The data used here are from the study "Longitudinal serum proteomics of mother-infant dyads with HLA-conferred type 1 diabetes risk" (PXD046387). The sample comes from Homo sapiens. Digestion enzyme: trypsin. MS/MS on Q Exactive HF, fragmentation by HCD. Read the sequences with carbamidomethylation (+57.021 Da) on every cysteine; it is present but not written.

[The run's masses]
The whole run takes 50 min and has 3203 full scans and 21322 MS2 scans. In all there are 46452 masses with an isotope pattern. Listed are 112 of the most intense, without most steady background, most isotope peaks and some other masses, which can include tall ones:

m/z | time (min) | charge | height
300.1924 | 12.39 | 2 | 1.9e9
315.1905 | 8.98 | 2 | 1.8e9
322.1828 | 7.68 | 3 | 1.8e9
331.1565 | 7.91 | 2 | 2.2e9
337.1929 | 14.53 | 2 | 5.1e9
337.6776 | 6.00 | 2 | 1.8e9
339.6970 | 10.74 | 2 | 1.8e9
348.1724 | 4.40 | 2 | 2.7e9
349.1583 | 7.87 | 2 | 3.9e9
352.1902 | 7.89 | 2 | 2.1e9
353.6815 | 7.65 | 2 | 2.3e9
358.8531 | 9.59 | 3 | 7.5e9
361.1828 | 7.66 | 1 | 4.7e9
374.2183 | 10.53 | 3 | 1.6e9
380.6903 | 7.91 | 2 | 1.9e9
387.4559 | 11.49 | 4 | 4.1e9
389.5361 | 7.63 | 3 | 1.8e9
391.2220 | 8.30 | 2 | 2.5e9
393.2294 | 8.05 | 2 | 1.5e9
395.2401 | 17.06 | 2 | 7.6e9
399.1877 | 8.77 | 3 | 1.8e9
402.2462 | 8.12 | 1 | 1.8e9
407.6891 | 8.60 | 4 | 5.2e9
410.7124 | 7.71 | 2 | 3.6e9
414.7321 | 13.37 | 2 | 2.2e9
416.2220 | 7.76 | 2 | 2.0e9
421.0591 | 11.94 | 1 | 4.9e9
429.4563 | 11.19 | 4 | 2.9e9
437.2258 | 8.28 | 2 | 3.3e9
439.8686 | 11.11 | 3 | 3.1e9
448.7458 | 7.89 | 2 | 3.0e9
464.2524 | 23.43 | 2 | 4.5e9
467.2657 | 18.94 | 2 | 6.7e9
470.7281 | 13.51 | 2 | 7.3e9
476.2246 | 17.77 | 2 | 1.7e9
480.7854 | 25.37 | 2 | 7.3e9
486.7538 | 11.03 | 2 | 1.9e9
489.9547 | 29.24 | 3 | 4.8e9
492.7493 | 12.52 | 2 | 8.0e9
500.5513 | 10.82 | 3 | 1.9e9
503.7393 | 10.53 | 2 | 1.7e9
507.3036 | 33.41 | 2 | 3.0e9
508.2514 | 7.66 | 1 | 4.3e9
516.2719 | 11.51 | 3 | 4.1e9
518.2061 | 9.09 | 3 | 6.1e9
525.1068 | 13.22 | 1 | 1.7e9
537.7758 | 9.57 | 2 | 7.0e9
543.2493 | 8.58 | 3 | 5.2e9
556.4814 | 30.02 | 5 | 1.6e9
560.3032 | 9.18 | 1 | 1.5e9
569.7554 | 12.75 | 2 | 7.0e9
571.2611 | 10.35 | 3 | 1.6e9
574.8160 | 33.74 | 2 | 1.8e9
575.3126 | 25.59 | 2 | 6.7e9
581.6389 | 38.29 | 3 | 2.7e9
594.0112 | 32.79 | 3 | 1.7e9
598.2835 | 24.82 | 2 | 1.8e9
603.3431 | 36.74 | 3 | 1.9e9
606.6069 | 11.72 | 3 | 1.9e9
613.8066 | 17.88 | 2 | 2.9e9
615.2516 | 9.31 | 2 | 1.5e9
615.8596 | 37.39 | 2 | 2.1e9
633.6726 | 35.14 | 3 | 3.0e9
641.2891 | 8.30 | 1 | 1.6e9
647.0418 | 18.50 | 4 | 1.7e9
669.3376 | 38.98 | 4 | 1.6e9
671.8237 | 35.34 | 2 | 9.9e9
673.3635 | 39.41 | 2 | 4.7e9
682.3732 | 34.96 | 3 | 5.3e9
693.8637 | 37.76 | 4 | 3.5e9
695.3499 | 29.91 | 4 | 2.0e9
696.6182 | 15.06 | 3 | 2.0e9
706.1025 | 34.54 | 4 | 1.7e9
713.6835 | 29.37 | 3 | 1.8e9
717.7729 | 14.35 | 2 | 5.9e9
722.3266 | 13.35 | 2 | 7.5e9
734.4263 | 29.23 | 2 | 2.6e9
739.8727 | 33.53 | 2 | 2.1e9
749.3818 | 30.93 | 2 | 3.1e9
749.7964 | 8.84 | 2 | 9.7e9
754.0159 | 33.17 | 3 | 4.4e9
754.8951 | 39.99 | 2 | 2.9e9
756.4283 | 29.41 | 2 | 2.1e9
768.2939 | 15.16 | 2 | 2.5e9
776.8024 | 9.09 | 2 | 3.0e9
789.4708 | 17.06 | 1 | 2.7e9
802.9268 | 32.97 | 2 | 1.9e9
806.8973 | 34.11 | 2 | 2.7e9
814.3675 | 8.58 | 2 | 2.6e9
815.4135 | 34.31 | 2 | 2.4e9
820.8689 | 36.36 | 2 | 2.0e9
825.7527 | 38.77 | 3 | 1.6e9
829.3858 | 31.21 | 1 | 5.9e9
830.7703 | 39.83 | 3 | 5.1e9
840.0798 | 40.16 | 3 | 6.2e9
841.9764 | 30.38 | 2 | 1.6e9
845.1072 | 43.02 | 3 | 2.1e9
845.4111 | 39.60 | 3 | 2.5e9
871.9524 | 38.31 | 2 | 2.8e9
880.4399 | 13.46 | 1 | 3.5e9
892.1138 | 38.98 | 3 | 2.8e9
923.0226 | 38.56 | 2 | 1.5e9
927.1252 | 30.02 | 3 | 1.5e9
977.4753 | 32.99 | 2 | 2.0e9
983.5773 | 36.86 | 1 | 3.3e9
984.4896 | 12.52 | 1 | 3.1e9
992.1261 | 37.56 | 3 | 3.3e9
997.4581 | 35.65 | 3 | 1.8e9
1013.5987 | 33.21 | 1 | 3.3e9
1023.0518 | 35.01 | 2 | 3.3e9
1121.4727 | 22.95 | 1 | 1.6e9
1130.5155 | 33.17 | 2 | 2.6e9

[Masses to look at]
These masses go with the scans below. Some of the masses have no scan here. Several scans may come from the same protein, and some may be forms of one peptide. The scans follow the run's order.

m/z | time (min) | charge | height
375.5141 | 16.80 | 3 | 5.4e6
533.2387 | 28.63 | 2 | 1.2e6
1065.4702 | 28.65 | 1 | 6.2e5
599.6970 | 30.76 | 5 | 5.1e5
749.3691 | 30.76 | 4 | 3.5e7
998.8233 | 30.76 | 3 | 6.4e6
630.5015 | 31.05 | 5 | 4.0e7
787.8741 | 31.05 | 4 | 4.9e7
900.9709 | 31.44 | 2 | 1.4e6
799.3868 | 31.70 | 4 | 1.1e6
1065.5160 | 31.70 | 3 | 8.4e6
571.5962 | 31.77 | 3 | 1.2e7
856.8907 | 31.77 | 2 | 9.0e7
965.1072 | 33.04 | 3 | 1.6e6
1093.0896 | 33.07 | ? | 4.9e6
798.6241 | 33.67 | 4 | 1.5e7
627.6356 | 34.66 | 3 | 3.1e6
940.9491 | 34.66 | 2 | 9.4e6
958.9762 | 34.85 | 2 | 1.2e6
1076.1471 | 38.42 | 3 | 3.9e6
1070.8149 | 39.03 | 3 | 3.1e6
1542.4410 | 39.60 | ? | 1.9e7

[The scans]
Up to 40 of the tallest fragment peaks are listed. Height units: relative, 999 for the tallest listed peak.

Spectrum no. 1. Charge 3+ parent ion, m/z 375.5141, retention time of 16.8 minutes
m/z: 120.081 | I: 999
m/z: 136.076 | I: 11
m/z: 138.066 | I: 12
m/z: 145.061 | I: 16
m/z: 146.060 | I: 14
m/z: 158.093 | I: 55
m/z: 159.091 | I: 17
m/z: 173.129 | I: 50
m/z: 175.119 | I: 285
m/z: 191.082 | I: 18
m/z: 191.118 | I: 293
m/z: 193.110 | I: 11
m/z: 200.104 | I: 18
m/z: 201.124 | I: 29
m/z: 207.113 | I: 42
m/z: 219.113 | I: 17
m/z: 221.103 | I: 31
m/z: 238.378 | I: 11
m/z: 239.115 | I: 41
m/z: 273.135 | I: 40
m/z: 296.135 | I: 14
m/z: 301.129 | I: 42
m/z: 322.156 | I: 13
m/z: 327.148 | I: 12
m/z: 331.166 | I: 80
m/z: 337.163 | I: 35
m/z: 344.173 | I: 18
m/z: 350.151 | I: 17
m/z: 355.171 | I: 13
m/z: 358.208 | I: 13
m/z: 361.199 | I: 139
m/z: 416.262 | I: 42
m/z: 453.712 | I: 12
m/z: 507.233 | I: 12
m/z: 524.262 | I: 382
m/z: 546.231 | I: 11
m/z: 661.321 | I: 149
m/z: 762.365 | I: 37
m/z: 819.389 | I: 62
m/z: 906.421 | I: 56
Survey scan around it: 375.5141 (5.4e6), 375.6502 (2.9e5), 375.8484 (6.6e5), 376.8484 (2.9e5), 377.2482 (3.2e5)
Possible sequences:
1. AFSGTHYWR | 99%
Source protein: Hemopexin (HPX, P02790)
Annotation:
| m/z | ion |
|---|---|
| 120.08 | imm(F) |
| 524.26 | y3 |
| 191.12 | a2 |
| 175.12 | y1 |
| 661.32 | y4 |
| 361.20 | y2 |
| 331.17 | y4++ |
| 819.39 | y6 |
| 906.42 | y7 |
| 158.09 | y1-NH3 |
| 301.13 | int HY |
| 239.12 | int TH |
| 273.14 | int HY-CO |
| 762.37 | y5 |
| 221.10 | int TH-H2O |
| 344.17 | y2-NH3 |
| 159.09 | imm(W) |
| 219.11 | b2 |
| 350.15 | int YW |
| 145.06 | int SG |
| 296.14 | int GTH |
| 322.16 | int YW-CO |
| 507.23 | y3-NH3 |
| 453.71 | y7++ |
| 136.08 | imm(Y) |

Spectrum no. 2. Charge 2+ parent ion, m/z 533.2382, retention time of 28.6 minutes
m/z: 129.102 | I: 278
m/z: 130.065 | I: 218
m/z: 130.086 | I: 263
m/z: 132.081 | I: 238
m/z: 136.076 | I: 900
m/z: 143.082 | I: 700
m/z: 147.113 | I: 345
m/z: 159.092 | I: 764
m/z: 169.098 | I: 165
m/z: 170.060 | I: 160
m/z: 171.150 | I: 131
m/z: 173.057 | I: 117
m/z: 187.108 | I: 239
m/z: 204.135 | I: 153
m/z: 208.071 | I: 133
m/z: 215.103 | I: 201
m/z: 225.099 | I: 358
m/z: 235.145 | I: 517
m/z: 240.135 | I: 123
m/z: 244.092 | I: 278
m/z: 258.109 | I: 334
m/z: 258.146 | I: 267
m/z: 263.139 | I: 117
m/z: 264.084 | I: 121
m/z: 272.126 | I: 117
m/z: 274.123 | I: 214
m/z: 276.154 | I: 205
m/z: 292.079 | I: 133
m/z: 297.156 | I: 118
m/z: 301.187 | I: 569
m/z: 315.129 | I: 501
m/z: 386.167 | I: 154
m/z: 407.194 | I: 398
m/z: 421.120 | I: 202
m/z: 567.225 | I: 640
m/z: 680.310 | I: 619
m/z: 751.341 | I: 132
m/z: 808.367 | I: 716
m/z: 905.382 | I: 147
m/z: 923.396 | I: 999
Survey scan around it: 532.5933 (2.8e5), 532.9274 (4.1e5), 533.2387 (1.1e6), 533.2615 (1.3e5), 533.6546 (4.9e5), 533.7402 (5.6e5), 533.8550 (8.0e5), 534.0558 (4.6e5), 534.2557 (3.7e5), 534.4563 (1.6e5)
Possible sequences:
1. (+43.01)-VDGALCMEK | 90%
Source protein: Hemopexin (HPX, P02790)
Annotation:
| m/z | ion |
|---|---|
| 923.40 | y8 |
| 808.37 | y7 |
| 143.08 | b1 |
| 567.23 | y4 |
| 680.31 | y5 |
| 315.13 | b3 |
| 407.19 | y3 |
| 147.11 | y1 |
| 258.11 | b2 |
| 244.09 | int DGA |
| 129.10 | y1-H2O |
| 258.15 | y2-H2O |
| 130.09 | y1-NH3 |
| 274.12 | int LC |
| 276.15 | y2 |
| 421.12 | int CME |
| 386.17 | b4 |
| 905.38 | y8-H2O |
| 292.08 | int CM |
| 751.34 | y6 |
| 264.08 | int CM-CO |
| 173.06 | int DG |

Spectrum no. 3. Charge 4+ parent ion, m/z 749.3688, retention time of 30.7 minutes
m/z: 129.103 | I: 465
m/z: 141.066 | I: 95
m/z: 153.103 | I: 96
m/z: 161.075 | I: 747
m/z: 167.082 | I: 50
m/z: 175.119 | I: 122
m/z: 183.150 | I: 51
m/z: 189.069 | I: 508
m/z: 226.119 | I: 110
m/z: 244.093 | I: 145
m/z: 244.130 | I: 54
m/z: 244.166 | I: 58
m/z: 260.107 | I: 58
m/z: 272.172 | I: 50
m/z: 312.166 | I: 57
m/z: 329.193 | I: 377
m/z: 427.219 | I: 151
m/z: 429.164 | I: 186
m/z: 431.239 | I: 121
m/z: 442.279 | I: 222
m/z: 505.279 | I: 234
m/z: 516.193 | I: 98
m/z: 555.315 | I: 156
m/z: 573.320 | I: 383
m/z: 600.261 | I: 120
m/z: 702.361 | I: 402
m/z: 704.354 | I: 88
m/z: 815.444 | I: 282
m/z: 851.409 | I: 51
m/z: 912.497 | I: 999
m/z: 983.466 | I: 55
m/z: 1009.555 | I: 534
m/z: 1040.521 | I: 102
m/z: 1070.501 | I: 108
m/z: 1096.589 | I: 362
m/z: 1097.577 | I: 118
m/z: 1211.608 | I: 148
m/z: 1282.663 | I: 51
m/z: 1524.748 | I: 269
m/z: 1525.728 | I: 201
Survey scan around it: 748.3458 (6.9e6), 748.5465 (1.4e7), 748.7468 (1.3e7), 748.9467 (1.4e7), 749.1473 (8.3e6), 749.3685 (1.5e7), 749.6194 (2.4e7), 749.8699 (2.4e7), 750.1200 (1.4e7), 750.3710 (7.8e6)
Possible sequences:
1. GMADQDGLKPTIDKPSEDSPPLEMLGPR | 99%
Source protein: Inter-alpha-trypsin inhibitor heavy chain H1 (ITIH1, P19827)
Annotation:
| m/z | ion |
|---|---|
| 912.50 | y8 |
| 161.08 | a2 |
| 1009.56 | y9 |
| 189.07 | b2 |
| 702.36 | y6 |
| 573.32 | y5 |
| 329.19 | y3 |
| 1096.59 | y10 |
| 815.44 | y7 |
| 1524.75 | y14 |
| 505.28 | y9++ |
| 442.28 | y4 |
| 429.16 | int PSED |
| 555.32 | int PTIDK |
| 427.22 | int PTID |
| 1211.61 | y11 |
| 244.09 | int DQ |
| 175.12 | y1 |
| 516.19 | int PSEDS |
| 260.11 | b3 |
| 312.17 | y3-NH3 |
| 244.13 | int DK |
| 272.17 | y2 |

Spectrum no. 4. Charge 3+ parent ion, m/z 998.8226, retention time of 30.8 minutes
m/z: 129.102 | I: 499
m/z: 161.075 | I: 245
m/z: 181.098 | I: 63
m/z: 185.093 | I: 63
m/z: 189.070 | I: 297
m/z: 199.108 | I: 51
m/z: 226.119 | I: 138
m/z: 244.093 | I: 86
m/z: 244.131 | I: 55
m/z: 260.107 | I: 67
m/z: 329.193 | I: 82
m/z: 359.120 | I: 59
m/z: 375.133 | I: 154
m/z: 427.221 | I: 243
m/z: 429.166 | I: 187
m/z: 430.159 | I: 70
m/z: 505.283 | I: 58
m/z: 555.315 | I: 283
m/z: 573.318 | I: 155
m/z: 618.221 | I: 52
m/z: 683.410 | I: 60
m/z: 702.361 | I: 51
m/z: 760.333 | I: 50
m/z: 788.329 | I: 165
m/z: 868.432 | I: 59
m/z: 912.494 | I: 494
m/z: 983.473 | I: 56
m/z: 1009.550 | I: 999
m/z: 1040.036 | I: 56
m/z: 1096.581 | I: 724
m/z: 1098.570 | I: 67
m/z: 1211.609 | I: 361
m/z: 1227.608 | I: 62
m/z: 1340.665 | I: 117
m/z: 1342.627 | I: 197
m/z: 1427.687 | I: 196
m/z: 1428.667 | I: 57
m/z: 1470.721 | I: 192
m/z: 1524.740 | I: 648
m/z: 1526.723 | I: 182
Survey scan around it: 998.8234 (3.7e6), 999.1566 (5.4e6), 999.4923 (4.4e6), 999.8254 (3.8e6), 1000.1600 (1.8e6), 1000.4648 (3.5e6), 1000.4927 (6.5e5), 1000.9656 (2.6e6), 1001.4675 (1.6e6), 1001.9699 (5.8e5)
Same neutral mass as scan 3, at another charge and at about the same time. The peaks in common include that scan's y5, y6, y8, y9, y9++, y10, y11 and y14.
Possible sequences:
1. GMADQDGLKPTIDKPSEDSPPLEMLGPR | 99%
Source protein: Inter-alpha-trypsin inhibitor heavy chain H1 (ITIH1, P19827)
Annotation:
| m/z | ion |
|---|---|
| 1009.55 | y9 |
| 1096.58 | y10 |
| 1524.74 | y14 |
| 912.49 | y8 |
| 1211.61 | y11 |
| 189.07 | b2 |
| 555.32 | int PTIDK |
| 161.08 | a2 |
| 427.22 | int PTID |
| 1342.63 | b13 |
| 1427.69 | y13 |
| 1470.72 | b14 |
| 429.17 | int PSED |
| 788.33 | b8 |
| 573.32 | y5 |
| 375.13 | b4 |
| 1340.67 | y12 |
| 244.09 | int DQ |
| 329.19 | y3 |
| 430.16 | int ADQD |
| 260.11 | b3 |
| 185.09 | int PS |
| 181.10 | int PT-H2O |
| 1227.61 | b12 |
| 359.12 | int DQD |
| 505.28 | y9++ |
| 1040.04 | y19++ |
| 244.13 | int DK |
| 618.22 | b6 |
| 199.11 | int PT |
| 702.36 | y6 |
| 760.33 | a8 |

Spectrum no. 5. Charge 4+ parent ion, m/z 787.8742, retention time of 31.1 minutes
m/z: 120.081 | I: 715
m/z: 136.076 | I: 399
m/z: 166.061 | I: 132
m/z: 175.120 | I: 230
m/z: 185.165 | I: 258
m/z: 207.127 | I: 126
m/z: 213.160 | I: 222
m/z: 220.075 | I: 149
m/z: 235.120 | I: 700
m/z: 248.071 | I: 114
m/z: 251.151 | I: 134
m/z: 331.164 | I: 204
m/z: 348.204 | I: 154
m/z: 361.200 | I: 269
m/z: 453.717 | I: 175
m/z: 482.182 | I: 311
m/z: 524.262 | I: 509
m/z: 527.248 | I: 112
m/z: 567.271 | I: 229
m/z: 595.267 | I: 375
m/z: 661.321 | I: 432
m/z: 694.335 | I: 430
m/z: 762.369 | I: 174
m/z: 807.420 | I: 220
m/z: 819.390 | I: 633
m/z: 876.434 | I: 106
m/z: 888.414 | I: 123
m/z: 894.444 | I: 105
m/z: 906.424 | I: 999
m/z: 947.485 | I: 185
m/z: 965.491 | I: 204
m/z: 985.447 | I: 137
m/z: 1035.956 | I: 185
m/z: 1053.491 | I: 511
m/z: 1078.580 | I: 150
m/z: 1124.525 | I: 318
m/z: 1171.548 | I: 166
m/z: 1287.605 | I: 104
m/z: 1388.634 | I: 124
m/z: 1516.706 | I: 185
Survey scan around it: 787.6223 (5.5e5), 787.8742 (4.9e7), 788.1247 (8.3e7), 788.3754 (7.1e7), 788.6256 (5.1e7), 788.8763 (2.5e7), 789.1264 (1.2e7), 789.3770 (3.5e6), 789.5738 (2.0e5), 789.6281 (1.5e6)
Compared with scan 1, the neutral mass is about 2023.95 Da heavier. Recurring here: scan 1's y2, y3, y4, y4++, y5, y6, y7 and y7++.
Possible sequences:
1. CSPHLVLSALTSDNHGATYAFSGTHYWR | 99%
Source protein: Hemopexin (HPX, P02790)
Annotation:
| m/z | ion |
|---|---|
| 906.42 | y7 |
| 120.08 | imm(F) |
| 235.12 | int PH |
| 819.39 | y6 |
| 1053.49 | y8 |
| 524.26 | y3 |
| 661.32 | y4 |
| 694.34 | b6 |
| 136.08 | imm(Y) |
| 595.27 | b5 |
| 1124.53 | y9 |
| 482.18 | b4 |
| 361.20 | y2 |
| 185.17 | int LV-CO |
| 175.12 | y1 |
| 567.27 | a5 |
| 213.16 | int LV |
| 807.42 | b7 |
| 331.16 | y4++ |
| 965.49 | b9 |
| 1516.71 | y13 |
| 947.49 | b9-H2O |
| 1035.96 | y18++ |
| 453.72 | y7++ |
| 762.37 | y5 |
| 1171.55 | y21++ |
| 348.20 | int PHL |
| 1078.58 | b10 |
| 220.08 | a2 |
| 985.45 | y17++ |
| 251.15 | int HL |
| 207.13 | int PH-CO |
| 1388.63 | y11 |
| 888.41 | y7-H2O |
| 248.07 | b2 |
| 527.25 | y8++ |
| 876.43 | b8-H2O |
| 894.44 | b8 |
| 1287.61 | y10 |

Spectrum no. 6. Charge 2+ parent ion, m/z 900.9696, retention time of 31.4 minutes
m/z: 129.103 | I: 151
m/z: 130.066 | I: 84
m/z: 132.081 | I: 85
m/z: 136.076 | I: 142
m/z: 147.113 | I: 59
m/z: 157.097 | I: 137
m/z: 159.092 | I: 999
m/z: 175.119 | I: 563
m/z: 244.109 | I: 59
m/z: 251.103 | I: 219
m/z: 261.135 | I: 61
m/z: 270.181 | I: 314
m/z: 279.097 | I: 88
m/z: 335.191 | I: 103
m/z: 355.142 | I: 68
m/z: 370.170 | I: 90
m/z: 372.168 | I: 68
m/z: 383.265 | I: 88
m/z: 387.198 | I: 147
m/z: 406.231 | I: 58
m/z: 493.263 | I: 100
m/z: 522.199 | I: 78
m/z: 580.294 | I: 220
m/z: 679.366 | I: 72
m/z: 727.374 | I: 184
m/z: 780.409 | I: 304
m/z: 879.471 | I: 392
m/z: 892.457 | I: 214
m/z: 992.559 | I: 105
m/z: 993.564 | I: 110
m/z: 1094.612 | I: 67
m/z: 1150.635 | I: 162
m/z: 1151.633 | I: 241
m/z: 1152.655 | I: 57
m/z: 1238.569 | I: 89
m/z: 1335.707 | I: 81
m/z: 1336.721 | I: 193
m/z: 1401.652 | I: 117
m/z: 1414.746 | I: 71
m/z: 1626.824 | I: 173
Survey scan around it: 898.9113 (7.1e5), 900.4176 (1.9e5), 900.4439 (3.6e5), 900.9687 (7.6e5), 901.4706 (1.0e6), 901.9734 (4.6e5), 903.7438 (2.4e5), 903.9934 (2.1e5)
Possible sequences:
1. (+43.01)-LLIYGNSNRPSGVPDR | 40%
2. something else | 60%
Source protein: Immunoglobulin lambda variable 1-40 (IGLV1-40, P01703), if the peptide is right
Annotation:
| m/z | ion |
|---|---|
| 175.12 | y1 |
| 270.18 | b2 |
| 892.46 | precursor-NH3++ |
| 727.37 | y7 |
| 1626.82 | b15 |
| 129.10 | a1 |
| 387.20 | y3 |
| 136.08 | imm(Y) |
| 157.10 | b1 |
| 1401.65 | y13-NH3 |
| 370.17 | y3-NH3 |
| 383.27 | b3 |
| 1414.75 | b13 |

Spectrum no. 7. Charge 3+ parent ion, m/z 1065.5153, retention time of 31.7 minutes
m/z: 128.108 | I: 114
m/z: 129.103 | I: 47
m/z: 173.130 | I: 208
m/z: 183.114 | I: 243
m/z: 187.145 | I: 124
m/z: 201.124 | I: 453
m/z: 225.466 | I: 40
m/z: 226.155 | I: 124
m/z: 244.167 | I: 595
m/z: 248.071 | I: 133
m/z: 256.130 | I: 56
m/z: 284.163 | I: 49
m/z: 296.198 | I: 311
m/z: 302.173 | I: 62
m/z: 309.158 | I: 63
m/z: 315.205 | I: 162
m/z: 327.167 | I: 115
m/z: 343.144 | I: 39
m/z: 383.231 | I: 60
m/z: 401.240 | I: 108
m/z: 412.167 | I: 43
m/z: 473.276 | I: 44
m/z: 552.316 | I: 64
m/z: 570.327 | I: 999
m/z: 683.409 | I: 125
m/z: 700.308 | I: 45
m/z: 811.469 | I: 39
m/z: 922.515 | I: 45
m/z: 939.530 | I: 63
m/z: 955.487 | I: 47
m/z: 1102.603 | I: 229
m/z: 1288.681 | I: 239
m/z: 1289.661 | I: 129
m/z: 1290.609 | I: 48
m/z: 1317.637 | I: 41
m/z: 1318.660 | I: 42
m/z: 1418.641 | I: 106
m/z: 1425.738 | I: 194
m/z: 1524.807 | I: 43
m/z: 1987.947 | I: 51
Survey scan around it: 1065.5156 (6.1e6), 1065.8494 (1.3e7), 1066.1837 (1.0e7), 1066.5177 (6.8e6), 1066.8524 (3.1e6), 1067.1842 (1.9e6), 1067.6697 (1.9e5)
Possible sequences:
1. VTISCTGSSSNIGAGYDVHWYQQLPGTAPK | 99%
Source protein: Immunoglobulin lambda variable 1-40 (IGLV1-40, P01703)
Annotation:
| m/z | ion |
|---|---|
| 570.33 | y6 |
| 244.17 | y2 |
| 201.12 | b2 |
| 296.20 | b3-H2O |
| 183.11 | b2-H2O |
| 1288.68 | y11 |
| 1102.60 | y10 |
| 173.13 | a2 |
| 1425.74 | y12 |
| 315.21 | y3 |
| 248.07 | int SC |
| 683.41 | y7 |
| 226.16 | y2-H2O |
| 327.17 | int PGTA |
| 401.24 | b4 |
| 552.32 | y6-H2O |
| 939.53 | y9 |
| 302.17 | int TIS |
| 383.23 | b4-H2O |
| 256.13 | int PGT |
| 1987.95 | y18 |
| 284.16 | int TIS-H2O |
| 129.10 | y1-H2O |
| 922.52 | y9-NH3 |
| 473.28 | y5 |
| 1524.81 | y13 |
| 1317.64 | y25++ |
| 811.47 | y8 |

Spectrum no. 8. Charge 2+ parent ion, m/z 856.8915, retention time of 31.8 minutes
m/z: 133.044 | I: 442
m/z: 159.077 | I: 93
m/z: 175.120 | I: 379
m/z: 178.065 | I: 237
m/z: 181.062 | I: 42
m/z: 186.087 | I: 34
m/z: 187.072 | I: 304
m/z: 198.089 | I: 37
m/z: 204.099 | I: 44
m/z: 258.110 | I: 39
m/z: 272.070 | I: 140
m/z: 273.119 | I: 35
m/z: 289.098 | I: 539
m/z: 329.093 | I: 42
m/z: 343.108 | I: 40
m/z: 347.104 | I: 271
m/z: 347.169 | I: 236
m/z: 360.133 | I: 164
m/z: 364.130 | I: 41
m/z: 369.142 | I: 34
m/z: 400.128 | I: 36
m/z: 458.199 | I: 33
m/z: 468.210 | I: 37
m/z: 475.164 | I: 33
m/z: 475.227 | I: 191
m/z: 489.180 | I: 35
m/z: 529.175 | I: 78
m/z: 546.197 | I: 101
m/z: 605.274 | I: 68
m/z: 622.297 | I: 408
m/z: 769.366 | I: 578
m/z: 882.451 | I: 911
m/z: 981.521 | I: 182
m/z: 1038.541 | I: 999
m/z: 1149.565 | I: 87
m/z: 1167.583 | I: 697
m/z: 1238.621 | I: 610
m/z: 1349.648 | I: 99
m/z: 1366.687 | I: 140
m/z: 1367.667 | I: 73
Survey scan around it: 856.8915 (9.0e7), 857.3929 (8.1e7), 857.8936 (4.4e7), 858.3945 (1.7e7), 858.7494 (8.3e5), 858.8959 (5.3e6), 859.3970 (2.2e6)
Possible sequences:
1. GECQAEGVLFFQGDR | 99%
Source protein: Hemopexin (HPX, P02790)
Annotation:
| m/z | ion |
|---|---|
| 1038.54 | y9 |
| 882.45 | y7 |
| 1167.58 | y10 |
| 1238.62 | y11 |
| 769.37 | y6 |
| 289.10 | int CQ |
| 133.04 | imm(C(cam)) |
| 622.30 | y5 |
| 175.12 | y1 |
| 187.07 | b2 |
| 347.10 | b3 |
| 347.17 | y3 |
| 475.23 | y4 |
| 981.52 | y8 |
| 360.13 | int CQA |
| 1366.69 | y12 |
| 546.20 | b5 |
| 1349.65 | y12-NH3 |
| 159.08 | a2 |
| 1149.57 | y10-H2O |
| 529.18 | b5-NH3 |
| 605.27 | y5-NH3 |
| 329.09 | b3-H2O |
| 258.11 | int AEG |
| 273.12 | y2-NH3 |
| 489.18 | int ECQA |
| 186.09 | int QG |
| 475.16 | b4 |
| 458.20 | y4-NH3 |

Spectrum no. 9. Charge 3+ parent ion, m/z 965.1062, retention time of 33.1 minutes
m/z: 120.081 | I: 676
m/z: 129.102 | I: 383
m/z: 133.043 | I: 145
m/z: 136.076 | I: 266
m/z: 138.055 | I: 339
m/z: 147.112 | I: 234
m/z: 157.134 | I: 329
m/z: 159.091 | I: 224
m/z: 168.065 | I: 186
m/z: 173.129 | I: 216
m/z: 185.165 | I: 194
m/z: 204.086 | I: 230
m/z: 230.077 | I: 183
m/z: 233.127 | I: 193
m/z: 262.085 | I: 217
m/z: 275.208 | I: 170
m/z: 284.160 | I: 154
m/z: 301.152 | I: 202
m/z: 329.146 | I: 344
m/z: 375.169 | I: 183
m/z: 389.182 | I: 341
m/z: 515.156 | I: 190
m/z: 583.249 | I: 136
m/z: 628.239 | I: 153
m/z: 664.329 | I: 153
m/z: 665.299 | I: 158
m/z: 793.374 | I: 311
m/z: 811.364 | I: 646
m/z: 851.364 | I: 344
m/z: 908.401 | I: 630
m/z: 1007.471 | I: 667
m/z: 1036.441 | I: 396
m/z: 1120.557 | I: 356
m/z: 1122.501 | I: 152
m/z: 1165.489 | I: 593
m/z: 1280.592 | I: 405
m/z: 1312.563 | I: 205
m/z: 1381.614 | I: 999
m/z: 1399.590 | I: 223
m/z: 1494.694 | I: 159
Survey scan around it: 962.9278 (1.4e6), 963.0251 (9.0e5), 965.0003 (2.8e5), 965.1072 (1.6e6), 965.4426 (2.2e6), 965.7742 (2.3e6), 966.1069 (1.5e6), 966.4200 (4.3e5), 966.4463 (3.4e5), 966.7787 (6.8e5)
Possible sequences:
1. (+43.01)-ADVQAHGEGQEFSITCLVDEEEMKK | 75%
2. something else | 25%
Source protein: Inter-alpha-trypsin inhibitor heavy chain H1 (ITIH1, P19827), if the peptide is right
Annotation:
| m/z | ion |
|---|---|
| 1381.61 | y11 |
| 120.08 | imm(F) |
| 1007.47 | y8 |
| 1165.49 | b11 |
| 1280.59 | y10 |
| 1036.44 | b10 |
| 129.10 | y1-H2O |
| 1120.56 | y9 |
| 329.15 | b3 |
| 851.36 | b8 |
| 793.37 | y6 |
| 147.11 | y1 |
| 1399.59 | b13 |
| 262.09 | int TC |
| 1312.56 | b12 |
| 301.15 | a3 |
| 375.17 | int ITC |
| 230.08 | b2 |
| 275.21 | y2 |
| 1494.69 | y12 |
| 665.30 | b6 |
| 664.33 | y5 |
| 133.04 | imm(C(cam)) |
| 583.25 | b11++ |

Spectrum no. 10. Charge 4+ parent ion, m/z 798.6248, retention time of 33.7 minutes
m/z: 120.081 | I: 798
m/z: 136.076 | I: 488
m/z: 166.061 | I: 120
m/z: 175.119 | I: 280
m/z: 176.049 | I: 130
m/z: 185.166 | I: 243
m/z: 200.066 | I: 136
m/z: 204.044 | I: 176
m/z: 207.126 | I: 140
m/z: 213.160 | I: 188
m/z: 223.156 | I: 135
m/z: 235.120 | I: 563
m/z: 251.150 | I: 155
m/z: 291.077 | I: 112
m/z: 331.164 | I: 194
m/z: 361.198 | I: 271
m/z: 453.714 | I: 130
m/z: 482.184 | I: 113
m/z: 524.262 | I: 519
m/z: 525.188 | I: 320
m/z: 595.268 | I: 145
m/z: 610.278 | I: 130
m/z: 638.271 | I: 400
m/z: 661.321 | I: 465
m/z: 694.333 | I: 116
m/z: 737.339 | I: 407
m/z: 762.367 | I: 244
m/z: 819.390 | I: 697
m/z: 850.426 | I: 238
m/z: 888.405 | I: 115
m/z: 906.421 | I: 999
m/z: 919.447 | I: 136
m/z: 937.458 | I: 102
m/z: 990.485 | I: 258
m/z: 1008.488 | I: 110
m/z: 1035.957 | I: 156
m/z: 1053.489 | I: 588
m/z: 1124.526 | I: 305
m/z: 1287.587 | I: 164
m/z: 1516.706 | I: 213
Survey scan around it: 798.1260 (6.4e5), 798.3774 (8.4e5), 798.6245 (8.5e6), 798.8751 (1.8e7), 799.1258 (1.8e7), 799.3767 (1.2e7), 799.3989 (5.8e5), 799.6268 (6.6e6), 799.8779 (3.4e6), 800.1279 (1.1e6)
Compared with scan 5, the neutral mass is about 43.00 Da heavier. Shared peaks include scan 5's y6, y7, y7++, y8, y9, y10, y13 and y18++. Shifted by that mass: that scan's b2 to 291.08, b4 to 525.19, b5 to 638.27, b6 to 737.34, b7 to 850.43.
Possible sequences:
1. (+43.01)-CSPHLVLSALTSDNHGATYAFSGTHYWR | 90%
Source protein: Hemopexin (HPX, P02790)
Annotation:
| m/z | ion |
|---|---|
| 906.42 | y7 |
| 120.08 | imm(F) |
| 819.39 | y6 |
| 1053.49 | y8 |
| 235.12 | int PH |
| 524.26 | y3 |
| 136.08 | imm(Y) |
| 661.32 | y4 |
| 737.34 | b6 |
| 638.27 | b5 |
| 525.19 | b4 |
| 1124.53 | y9 |
| 175.12 | y1 |
| 361.20 | y2 |
| 990.49 | b9-H2O |
| 762.37 | y5 |
| 185.17 | int LV-CO |
| 850.43 | b7 |
| 1516.71 | y13 |
| 331.16 | y4++ |
| 213.16 | int LV |
| 204.04 | b1 |
| 1287.59 | y10 |
| 1035.96 | y18++ |
| 251.15 | int HL |
| 919.45 | b8-H2O |
| 223.16 | int HL-CO |
| 453.71 | y7++ |
| 176.05 | a1 |
| 610.28 | a5 |
| 888.41 | y7-H2O |
| 291.08 | b2 |
| 1008.49 | b9 |
| 937.46 | b8 |

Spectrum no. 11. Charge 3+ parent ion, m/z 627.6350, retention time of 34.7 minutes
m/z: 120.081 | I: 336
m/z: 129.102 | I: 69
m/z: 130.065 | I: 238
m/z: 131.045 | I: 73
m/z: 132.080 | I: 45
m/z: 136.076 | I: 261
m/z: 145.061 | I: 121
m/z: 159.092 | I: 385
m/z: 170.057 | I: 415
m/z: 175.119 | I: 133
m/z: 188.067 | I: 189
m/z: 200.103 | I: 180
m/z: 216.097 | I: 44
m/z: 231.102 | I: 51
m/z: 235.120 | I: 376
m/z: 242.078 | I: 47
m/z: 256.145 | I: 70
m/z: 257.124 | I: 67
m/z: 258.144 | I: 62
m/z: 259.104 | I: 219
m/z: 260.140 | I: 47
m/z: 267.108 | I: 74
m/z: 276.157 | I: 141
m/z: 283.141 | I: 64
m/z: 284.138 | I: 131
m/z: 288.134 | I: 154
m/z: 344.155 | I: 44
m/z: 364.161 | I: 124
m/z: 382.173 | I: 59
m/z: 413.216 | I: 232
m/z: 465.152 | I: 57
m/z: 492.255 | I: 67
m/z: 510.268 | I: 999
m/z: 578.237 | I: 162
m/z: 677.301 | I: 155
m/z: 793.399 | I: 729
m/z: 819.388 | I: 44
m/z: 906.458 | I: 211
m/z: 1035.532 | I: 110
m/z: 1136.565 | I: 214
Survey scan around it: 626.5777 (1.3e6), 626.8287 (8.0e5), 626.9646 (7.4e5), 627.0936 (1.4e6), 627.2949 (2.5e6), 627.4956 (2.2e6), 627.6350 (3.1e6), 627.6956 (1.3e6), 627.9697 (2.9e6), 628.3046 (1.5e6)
Possible sequences:
1. (+43.01)-SGAQATWTELPWPHEK | 90%
Source protein: Hemopexin (HPX, P02790)
Annotation:
| m/z | ion |
|---|---|
| 510.27 | y4 |
| 793.40 | y6 |
| 170.06 | b2-H2O |
| 159.09 | imm(W) |
| 235.12 | int PH |
| 413.22 | y3 |
| 259.10 | b3 |
| 1136.57 | y9 |
| 188.07 | b2 |
| 200.10 | int AQ |
| 288.13 | int TW |
| 276.16 | y2 |
| 284.14 | int PW |
| 364.16 | int PHE |
| 1035.53 | y8 |
| 267.11 | int HE |
| 131.05 | b1 |
| 256.15 | int PW-CO |
| 129.10 | y1-H2O |
| 492.26 | y4-H2O |
| 257.12 | int GAQ |
| 258.14 | y2-H2O |
| 260.14 | int TW-CO |

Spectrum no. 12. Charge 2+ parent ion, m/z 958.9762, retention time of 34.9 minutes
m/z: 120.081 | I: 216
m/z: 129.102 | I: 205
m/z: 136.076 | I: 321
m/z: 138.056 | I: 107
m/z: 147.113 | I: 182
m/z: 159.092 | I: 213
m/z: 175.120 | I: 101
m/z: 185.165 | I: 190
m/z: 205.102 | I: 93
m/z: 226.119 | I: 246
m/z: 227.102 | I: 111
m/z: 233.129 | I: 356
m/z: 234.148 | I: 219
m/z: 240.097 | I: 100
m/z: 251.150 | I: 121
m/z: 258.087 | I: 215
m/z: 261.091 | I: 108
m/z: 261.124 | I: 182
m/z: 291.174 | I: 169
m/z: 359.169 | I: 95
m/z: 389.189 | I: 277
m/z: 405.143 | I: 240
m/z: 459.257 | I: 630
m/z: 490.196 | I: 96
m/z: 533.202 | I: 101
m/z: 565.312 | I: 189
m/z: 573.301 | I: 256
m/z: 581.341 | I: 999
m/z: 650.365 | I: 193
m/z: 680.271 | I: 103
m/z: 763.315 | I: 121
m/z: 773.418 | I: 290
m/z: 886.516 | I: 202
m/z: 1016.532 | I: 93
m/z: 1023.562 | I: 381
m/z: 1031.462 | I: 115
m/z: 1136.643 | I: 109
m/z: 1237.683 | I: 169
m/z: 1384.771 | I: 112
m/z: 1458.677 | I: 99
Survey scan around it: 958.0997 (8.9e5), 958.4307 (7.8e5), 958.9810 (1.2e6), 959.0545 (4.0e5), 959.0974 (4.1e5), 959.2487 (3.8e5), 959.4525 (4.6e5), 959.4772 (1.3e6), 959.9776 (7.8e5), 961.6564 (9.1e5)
Possible sequences:
1. (+43.01)-TMEQFTIHLTVNPQSK | 90%
Source protein: Inter-alpha-trypsin inhibitor heavy chain H1 (ITIH1, P19827)
Annotation:
| m/z | ion |
|---|---|
| 459.26 | y4 |
| 1023.56 | y9 |
| 773.42 | y7 |
| 573.30 | y5 |
| 226.12 | int PQ |
| 405.14 | b3 |
| 234.15 | y2 |
| 120.08 | imm(F) |
| 258.09 | b2-H2O |
| 129.10 | y1-H2O |
| 147.11 | y1 |
| 1237.68 | y11 |
| 251.15 | int IH |
| 763.32 | b6-H2O |
| 1031.46 | b8 |
| 1384.77 | y12 |
| 1136.64 | y10 |
| 261.09 | int ME |
| 680.27 | b5 |
| 533.20 | b4 |

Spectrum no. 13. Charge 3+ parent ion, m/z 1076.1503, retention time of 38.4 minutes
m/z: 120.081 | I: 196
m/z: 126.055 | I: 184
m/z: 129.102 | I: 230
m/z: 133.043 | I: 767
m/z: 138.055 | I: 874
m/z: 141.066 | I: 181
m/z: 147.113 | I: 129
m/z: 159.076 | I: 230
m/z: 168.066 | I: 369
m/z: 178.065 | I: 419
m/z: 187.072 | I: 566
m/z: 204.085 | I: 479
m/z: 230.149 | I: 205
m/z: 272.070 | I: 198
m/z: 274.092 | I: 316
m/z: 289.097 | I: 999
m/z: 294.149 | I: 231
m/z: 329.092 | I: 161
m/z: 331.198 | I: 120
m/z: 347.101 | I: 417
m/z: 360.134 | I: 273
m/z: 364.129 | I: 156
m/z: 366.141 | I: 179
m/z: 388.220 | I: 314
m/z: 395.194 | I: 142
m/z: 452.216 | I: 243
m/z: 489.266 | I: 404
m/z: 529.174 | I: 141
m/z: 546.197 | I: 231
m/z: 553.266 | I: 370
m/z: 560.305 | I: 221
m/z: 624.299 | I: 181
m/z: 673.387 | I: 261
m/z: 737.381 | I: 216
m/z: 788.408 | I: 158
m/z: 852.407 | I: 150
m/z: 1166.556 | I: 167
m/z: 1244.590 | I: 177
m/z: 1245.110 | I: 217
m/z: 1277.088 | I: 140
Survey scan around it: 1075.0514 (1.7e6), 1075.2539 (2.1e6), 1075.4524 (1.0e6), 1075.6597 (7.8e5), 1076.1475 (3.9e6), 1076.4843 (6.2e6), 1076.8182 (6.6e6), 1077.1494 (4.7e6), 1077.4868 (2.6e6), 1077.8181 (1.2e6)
Possible sequences:
1. GECQAEGVLFFQGDREWFW(+31.99)DLATGTM(+15.99)K | 20%
2. GECQAEGVLFFQGDREW(+31.99)FWDLATGTM(+15.99)K | 15%
3. something else | 65%
Source protein: Hemopexin (HPX, P02790), if the peptide is right
Annotation (top candidate):
| m/z | ion |
|---|---|
| 133.04 | imm(C(cam)) |
| 187.07 | b2 |
| 347.10 | b3 |
| 489.27 | y5-CH4SO |
| 553.27 | y5 |
| 388.22 | y4-CH4SO |
| 360.13 | int CQA |
| 673.39 | y7-CH4SO |
| 452.22 | y4 |
| 546.20 | b5 |
| 294.15 | y2 |
| 129.10 | y1-H2O |
| 159.08 | a2 |
| 560.31 | y6-CH4SO |
| 737.38 | y7 |
| 230.15 | y2-CH4SO |
| 120.08 | imm(F) |
| 624.30 | y6 |
| 329.09 | b3-H2O |
| 788.41 | y8-CH4SO |
| 852.41 | y8 |
| 395.19 | y3 |
| 529.17 | b5-NH3 |
| 147.11 | y1 |
| 331.20 | y3-CH4SO |

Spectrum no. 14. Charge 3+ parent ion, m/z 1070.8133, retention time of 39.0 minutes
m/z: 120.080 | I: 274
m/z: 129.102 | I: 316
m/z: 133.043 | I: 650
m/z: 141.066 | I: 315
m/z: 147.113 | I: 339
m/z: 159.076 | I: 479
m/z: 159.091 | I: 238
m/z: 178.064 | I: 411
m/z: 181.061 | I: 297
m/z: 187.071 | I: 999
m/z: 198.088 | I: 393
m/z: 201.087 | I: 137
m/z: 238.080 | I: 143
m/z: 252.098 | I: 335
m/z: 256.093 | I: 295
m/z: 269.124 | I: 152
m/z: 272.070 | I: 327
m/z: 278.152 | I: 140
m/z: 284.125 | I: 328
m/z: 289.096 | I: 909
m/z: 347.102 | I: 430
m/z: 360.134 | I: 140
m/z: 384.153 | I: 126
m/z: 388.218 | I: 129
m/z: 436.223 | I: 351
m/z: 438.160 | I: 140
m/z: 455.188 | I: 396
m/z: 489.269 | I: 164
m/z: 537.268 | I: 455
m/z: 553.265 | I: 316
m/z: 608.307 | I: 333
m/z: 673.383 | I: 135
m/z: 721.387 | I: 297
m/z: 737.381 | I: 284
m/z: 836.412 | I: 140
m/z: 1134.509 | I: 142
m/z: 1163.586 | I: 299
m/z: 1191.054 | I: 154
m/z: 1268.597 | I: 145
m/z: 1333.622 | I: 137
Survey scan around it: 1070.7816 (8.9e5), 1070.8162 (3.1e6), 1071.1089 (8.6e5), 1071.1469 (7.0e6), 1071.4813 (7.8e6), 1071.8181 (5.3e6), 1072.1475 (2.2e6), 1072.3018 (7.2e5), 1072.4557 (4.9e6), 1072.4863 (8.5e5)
Possible sequences:
1. GECQAEGVLFFQGDREW(+31.99)FWDLATGTMK | 15%
2. GECQAEGVLFFQGDREWFW(+31.99)DLATGTMK | 15%
3. something else | 70%
Source protein: Hemopexin (HPX, P02790), if the peptide is right
Annotation (top candidate):
| m/z | ion |
|---|---|
| 187.07 | b2 |
| 133.04 | imm(C(cam)) |
| 159.08 | a2 |
| 537.27 | y5 |
| 347.10 | b3 |
| 436.22 | y4 |
| 147.11 | y1 |
| 608.31 | y6 |
| 129.10 | y1-H2O |
| 721.39 | y7 |
| 120.08 | imm(F) |
| 159.09 | imm(W) |
| 1268.60 | y21++ |
| 836.41 | y8 |
| 278.15 | y2 |
| 360.13 | int CQA |

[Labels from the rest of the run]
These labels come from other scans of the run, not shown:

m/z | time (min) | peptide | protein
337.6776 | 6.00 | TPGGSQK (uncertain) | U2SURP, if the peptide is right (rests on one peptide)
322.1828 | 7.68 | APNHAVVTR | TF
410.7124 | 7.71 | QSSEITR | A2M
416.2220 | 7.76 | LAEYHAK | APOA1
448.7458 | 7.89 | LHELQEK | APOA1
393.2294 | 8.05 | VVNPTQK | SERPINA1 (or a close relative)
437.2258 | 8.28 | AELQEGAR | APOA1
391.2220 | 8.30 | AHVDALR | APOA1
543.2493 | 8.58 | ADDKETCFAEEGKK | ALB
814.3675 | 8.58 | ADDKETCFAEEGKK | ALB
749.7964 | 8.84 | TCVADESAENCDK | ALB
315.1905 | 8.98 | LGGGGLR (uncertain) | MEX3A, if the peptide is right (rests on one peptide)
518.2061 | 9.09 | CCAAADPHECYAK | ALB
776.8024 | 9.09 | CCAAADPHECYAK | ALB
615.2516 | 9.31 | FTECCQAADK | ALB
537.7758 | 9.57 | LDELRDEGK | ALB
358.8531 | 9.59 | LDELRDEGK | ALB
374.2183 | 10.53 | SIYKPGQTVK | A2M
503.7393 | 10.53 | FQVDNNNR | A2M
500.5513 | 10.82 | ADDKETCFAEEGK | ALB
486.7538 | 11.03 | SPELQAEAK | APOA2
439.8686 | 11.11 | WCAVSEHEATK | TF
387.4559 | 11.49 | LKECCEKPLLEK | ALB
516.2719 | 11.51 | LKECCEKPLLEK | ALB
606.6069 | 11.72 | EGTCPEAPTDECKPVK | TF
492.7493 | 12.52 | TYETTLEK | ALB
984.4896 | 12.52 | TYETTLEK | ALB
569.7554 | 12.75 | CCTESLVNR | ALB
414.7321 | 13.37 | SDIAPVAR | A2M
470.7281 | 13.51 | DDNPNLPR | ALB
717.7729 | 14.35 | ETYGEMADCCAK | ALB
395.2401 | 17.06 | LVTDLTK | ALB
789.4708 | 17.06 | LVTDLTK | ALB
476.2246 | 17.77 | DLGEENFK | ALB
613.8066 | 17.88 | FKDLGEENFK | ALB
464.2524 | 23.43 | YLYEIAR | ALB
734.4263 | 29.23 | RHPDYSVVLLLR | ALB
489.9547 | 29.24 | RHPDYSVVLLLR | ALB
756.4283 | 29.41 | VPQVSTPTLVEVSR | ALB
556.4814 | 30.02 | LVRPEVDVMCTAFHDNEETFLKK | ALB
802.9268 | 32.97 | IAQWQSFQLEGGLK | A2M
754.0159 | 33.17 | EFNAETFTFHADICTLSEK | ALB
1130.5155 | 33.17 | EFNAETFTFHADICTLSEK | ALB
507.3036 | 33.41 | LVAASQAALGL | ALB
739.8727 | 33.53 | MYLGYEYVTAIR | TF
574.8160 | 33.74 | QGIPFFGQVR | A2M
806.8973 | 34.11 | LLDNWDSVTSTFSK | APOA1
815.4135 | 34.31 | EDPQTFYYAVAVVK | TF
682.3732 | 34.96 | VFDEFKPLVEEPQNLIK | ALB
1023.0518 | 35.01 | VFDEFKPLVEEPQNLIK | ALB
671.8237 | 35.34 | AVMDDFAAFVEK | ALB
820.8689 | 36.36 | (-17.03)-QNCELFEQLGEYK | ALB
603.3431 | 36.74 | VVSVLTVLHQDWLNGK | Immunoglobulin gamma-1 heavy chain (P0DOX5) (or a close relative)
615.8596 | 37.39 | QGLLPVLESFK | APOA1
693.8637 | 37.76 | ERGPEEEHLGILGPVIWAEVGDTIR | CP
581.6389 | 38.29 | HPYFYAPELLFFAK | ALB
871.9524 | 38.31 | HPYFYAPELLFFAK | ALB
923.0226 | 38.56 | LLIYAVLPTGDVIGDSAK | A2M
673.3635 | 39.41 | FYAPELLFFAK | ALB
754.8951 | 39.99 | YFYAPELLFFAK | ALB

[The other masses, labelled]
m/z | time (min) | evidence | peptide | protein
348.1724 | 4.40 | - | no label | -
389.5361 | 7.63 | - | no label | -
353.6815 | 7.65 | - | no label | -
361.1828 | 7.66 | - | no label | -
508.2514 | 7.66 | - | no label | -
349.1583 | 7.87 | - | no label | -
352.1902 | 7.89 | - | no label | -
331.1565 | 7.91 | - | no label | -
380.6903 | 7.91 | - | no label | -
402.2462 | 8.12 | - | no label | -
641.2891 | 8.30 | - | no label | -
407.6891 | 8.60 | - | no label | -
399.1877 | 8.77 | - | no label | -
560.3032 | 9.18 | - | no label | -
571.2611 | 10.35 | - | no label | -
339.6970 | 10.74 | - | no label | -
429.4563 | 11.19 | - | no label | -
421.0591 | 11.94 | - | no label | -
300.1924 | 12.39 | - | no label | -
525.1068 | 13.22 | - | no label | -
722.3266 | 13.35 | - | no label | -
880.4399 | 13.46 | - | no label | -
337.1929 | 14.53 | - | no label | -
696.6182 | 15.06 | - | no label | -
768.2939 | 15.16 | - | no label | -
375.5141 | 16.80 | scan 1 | AFSGTHYWR | HPX
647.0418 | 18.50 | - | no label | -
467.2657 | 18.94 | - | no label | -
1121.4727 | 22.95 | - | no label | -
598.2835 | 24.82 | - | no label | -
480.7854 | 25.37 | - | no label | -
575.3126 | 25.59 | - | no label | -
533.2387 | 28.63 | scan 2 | (+43.01)-VDGALCMEK | HPX
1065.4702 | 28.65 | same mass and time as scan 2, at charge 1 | (+43.01)-VDGALCMEK | HPX
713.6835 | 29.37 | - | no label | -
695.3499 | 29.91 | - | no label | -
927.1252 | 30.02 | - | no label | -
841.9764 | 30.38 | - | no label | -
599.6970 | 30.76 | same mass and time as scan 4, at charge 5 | GMADQDGLKPTIDKPSEDSPPLEMLGPR | ITIH1
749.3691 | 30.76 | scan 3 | GMADQDGLKPTIDKPSEDSPPLEMLGPR | ITIH1
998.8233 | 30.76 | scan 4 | GMADQDGLKPTIDKPSEDSPPLEMLGPR | ITIH1
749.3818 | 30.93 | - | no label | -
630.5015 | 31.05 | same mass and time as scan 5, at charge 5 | CSPHLVLSALTSDNHGATYAFSGTHYWR | HPX
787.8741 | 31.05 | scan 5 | CSPHLVLSALTSDNHGATYAFSGTHYWR | HPX
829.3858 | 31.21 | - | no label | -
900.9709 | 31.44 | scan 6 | (+43.01)-LLIYGNSNRPSGVPDR (only a guess) | IGLV1-40, if the peptide is right
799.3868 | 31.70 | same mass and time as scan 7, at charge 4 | VTISCTGSSSNIGAGYDVHWYQQLPGTAPK | IGLV1-40
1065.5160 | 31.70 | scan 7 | VTISCTGSSSNIGAGYDVHWYQQLPGTAPK | IGLV1-40
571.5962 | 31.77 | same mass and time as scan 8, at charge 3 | GECQAEGVLFFQGDR | HPX
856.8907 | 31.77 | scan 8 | GECQAEGVLFFQGDR | HPX
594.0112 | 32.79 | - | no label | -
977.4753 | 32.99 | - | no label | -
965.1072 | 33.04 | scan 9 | (+43.01)-ADVQAHGEGQEFSITCLVDEEEMKK (uncertain) | ITIH1, if the peptide is right
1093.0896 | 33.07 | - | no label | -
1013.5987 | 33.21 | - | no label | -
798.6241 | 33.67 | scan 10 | (+43.01)-CSPHLVLSALTSDNHGATYAFSGTHYWR | HPX
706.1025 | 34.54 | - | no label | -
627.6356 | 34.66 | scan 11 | (+43.01)-SGAQATWTELPWPHEK | HPX
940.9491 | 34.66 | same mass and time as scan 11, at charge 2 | (+43.01)-SGAQATWTELPWPHEK | HPX
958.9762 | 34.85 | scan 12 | (+43.01)-TMEQFTIHLTVNPQSK | ITIH1
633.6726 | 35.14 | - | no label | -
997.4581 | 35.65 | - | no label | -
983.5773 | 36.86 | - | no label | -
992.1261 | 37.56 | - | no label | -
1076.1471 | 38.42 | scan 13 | GECQAEGVLFFQGDREWFW(+31.99)DLATGTM(+15.99)K (only a guess) | HPX, if the peptide is right
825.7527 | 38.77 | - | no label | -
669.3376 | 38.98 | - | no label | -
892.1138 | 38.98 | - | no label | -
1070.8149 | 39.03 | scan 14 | GECQAEGVLFFQGDREW(+31.99)FWDLATGTMK (only a guess) | HPX, if the peptide is right
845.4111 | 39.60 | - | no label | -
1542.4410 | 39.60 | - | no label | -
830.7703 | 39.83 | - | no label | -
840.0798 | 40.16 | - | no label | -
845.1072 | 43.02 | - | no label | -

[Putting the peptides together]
- Scans 1, 2, 5, 8, 10 and 11: 5 peptides of Hemopexin (HPX, P02790). These scans cover residues 152-166, 257-284 and 387-411 of its 462 residues. Scans 13 and 14 may belong here too.
- Scans 3, 4 and 12: 2 peptides of Inter-alpha-trypsin inhibitor heavy chain H1 (ITIH1, P19827). These scans cover residues 142-157 and 613-640 of its 911 residues. Scan 9 may belong here too.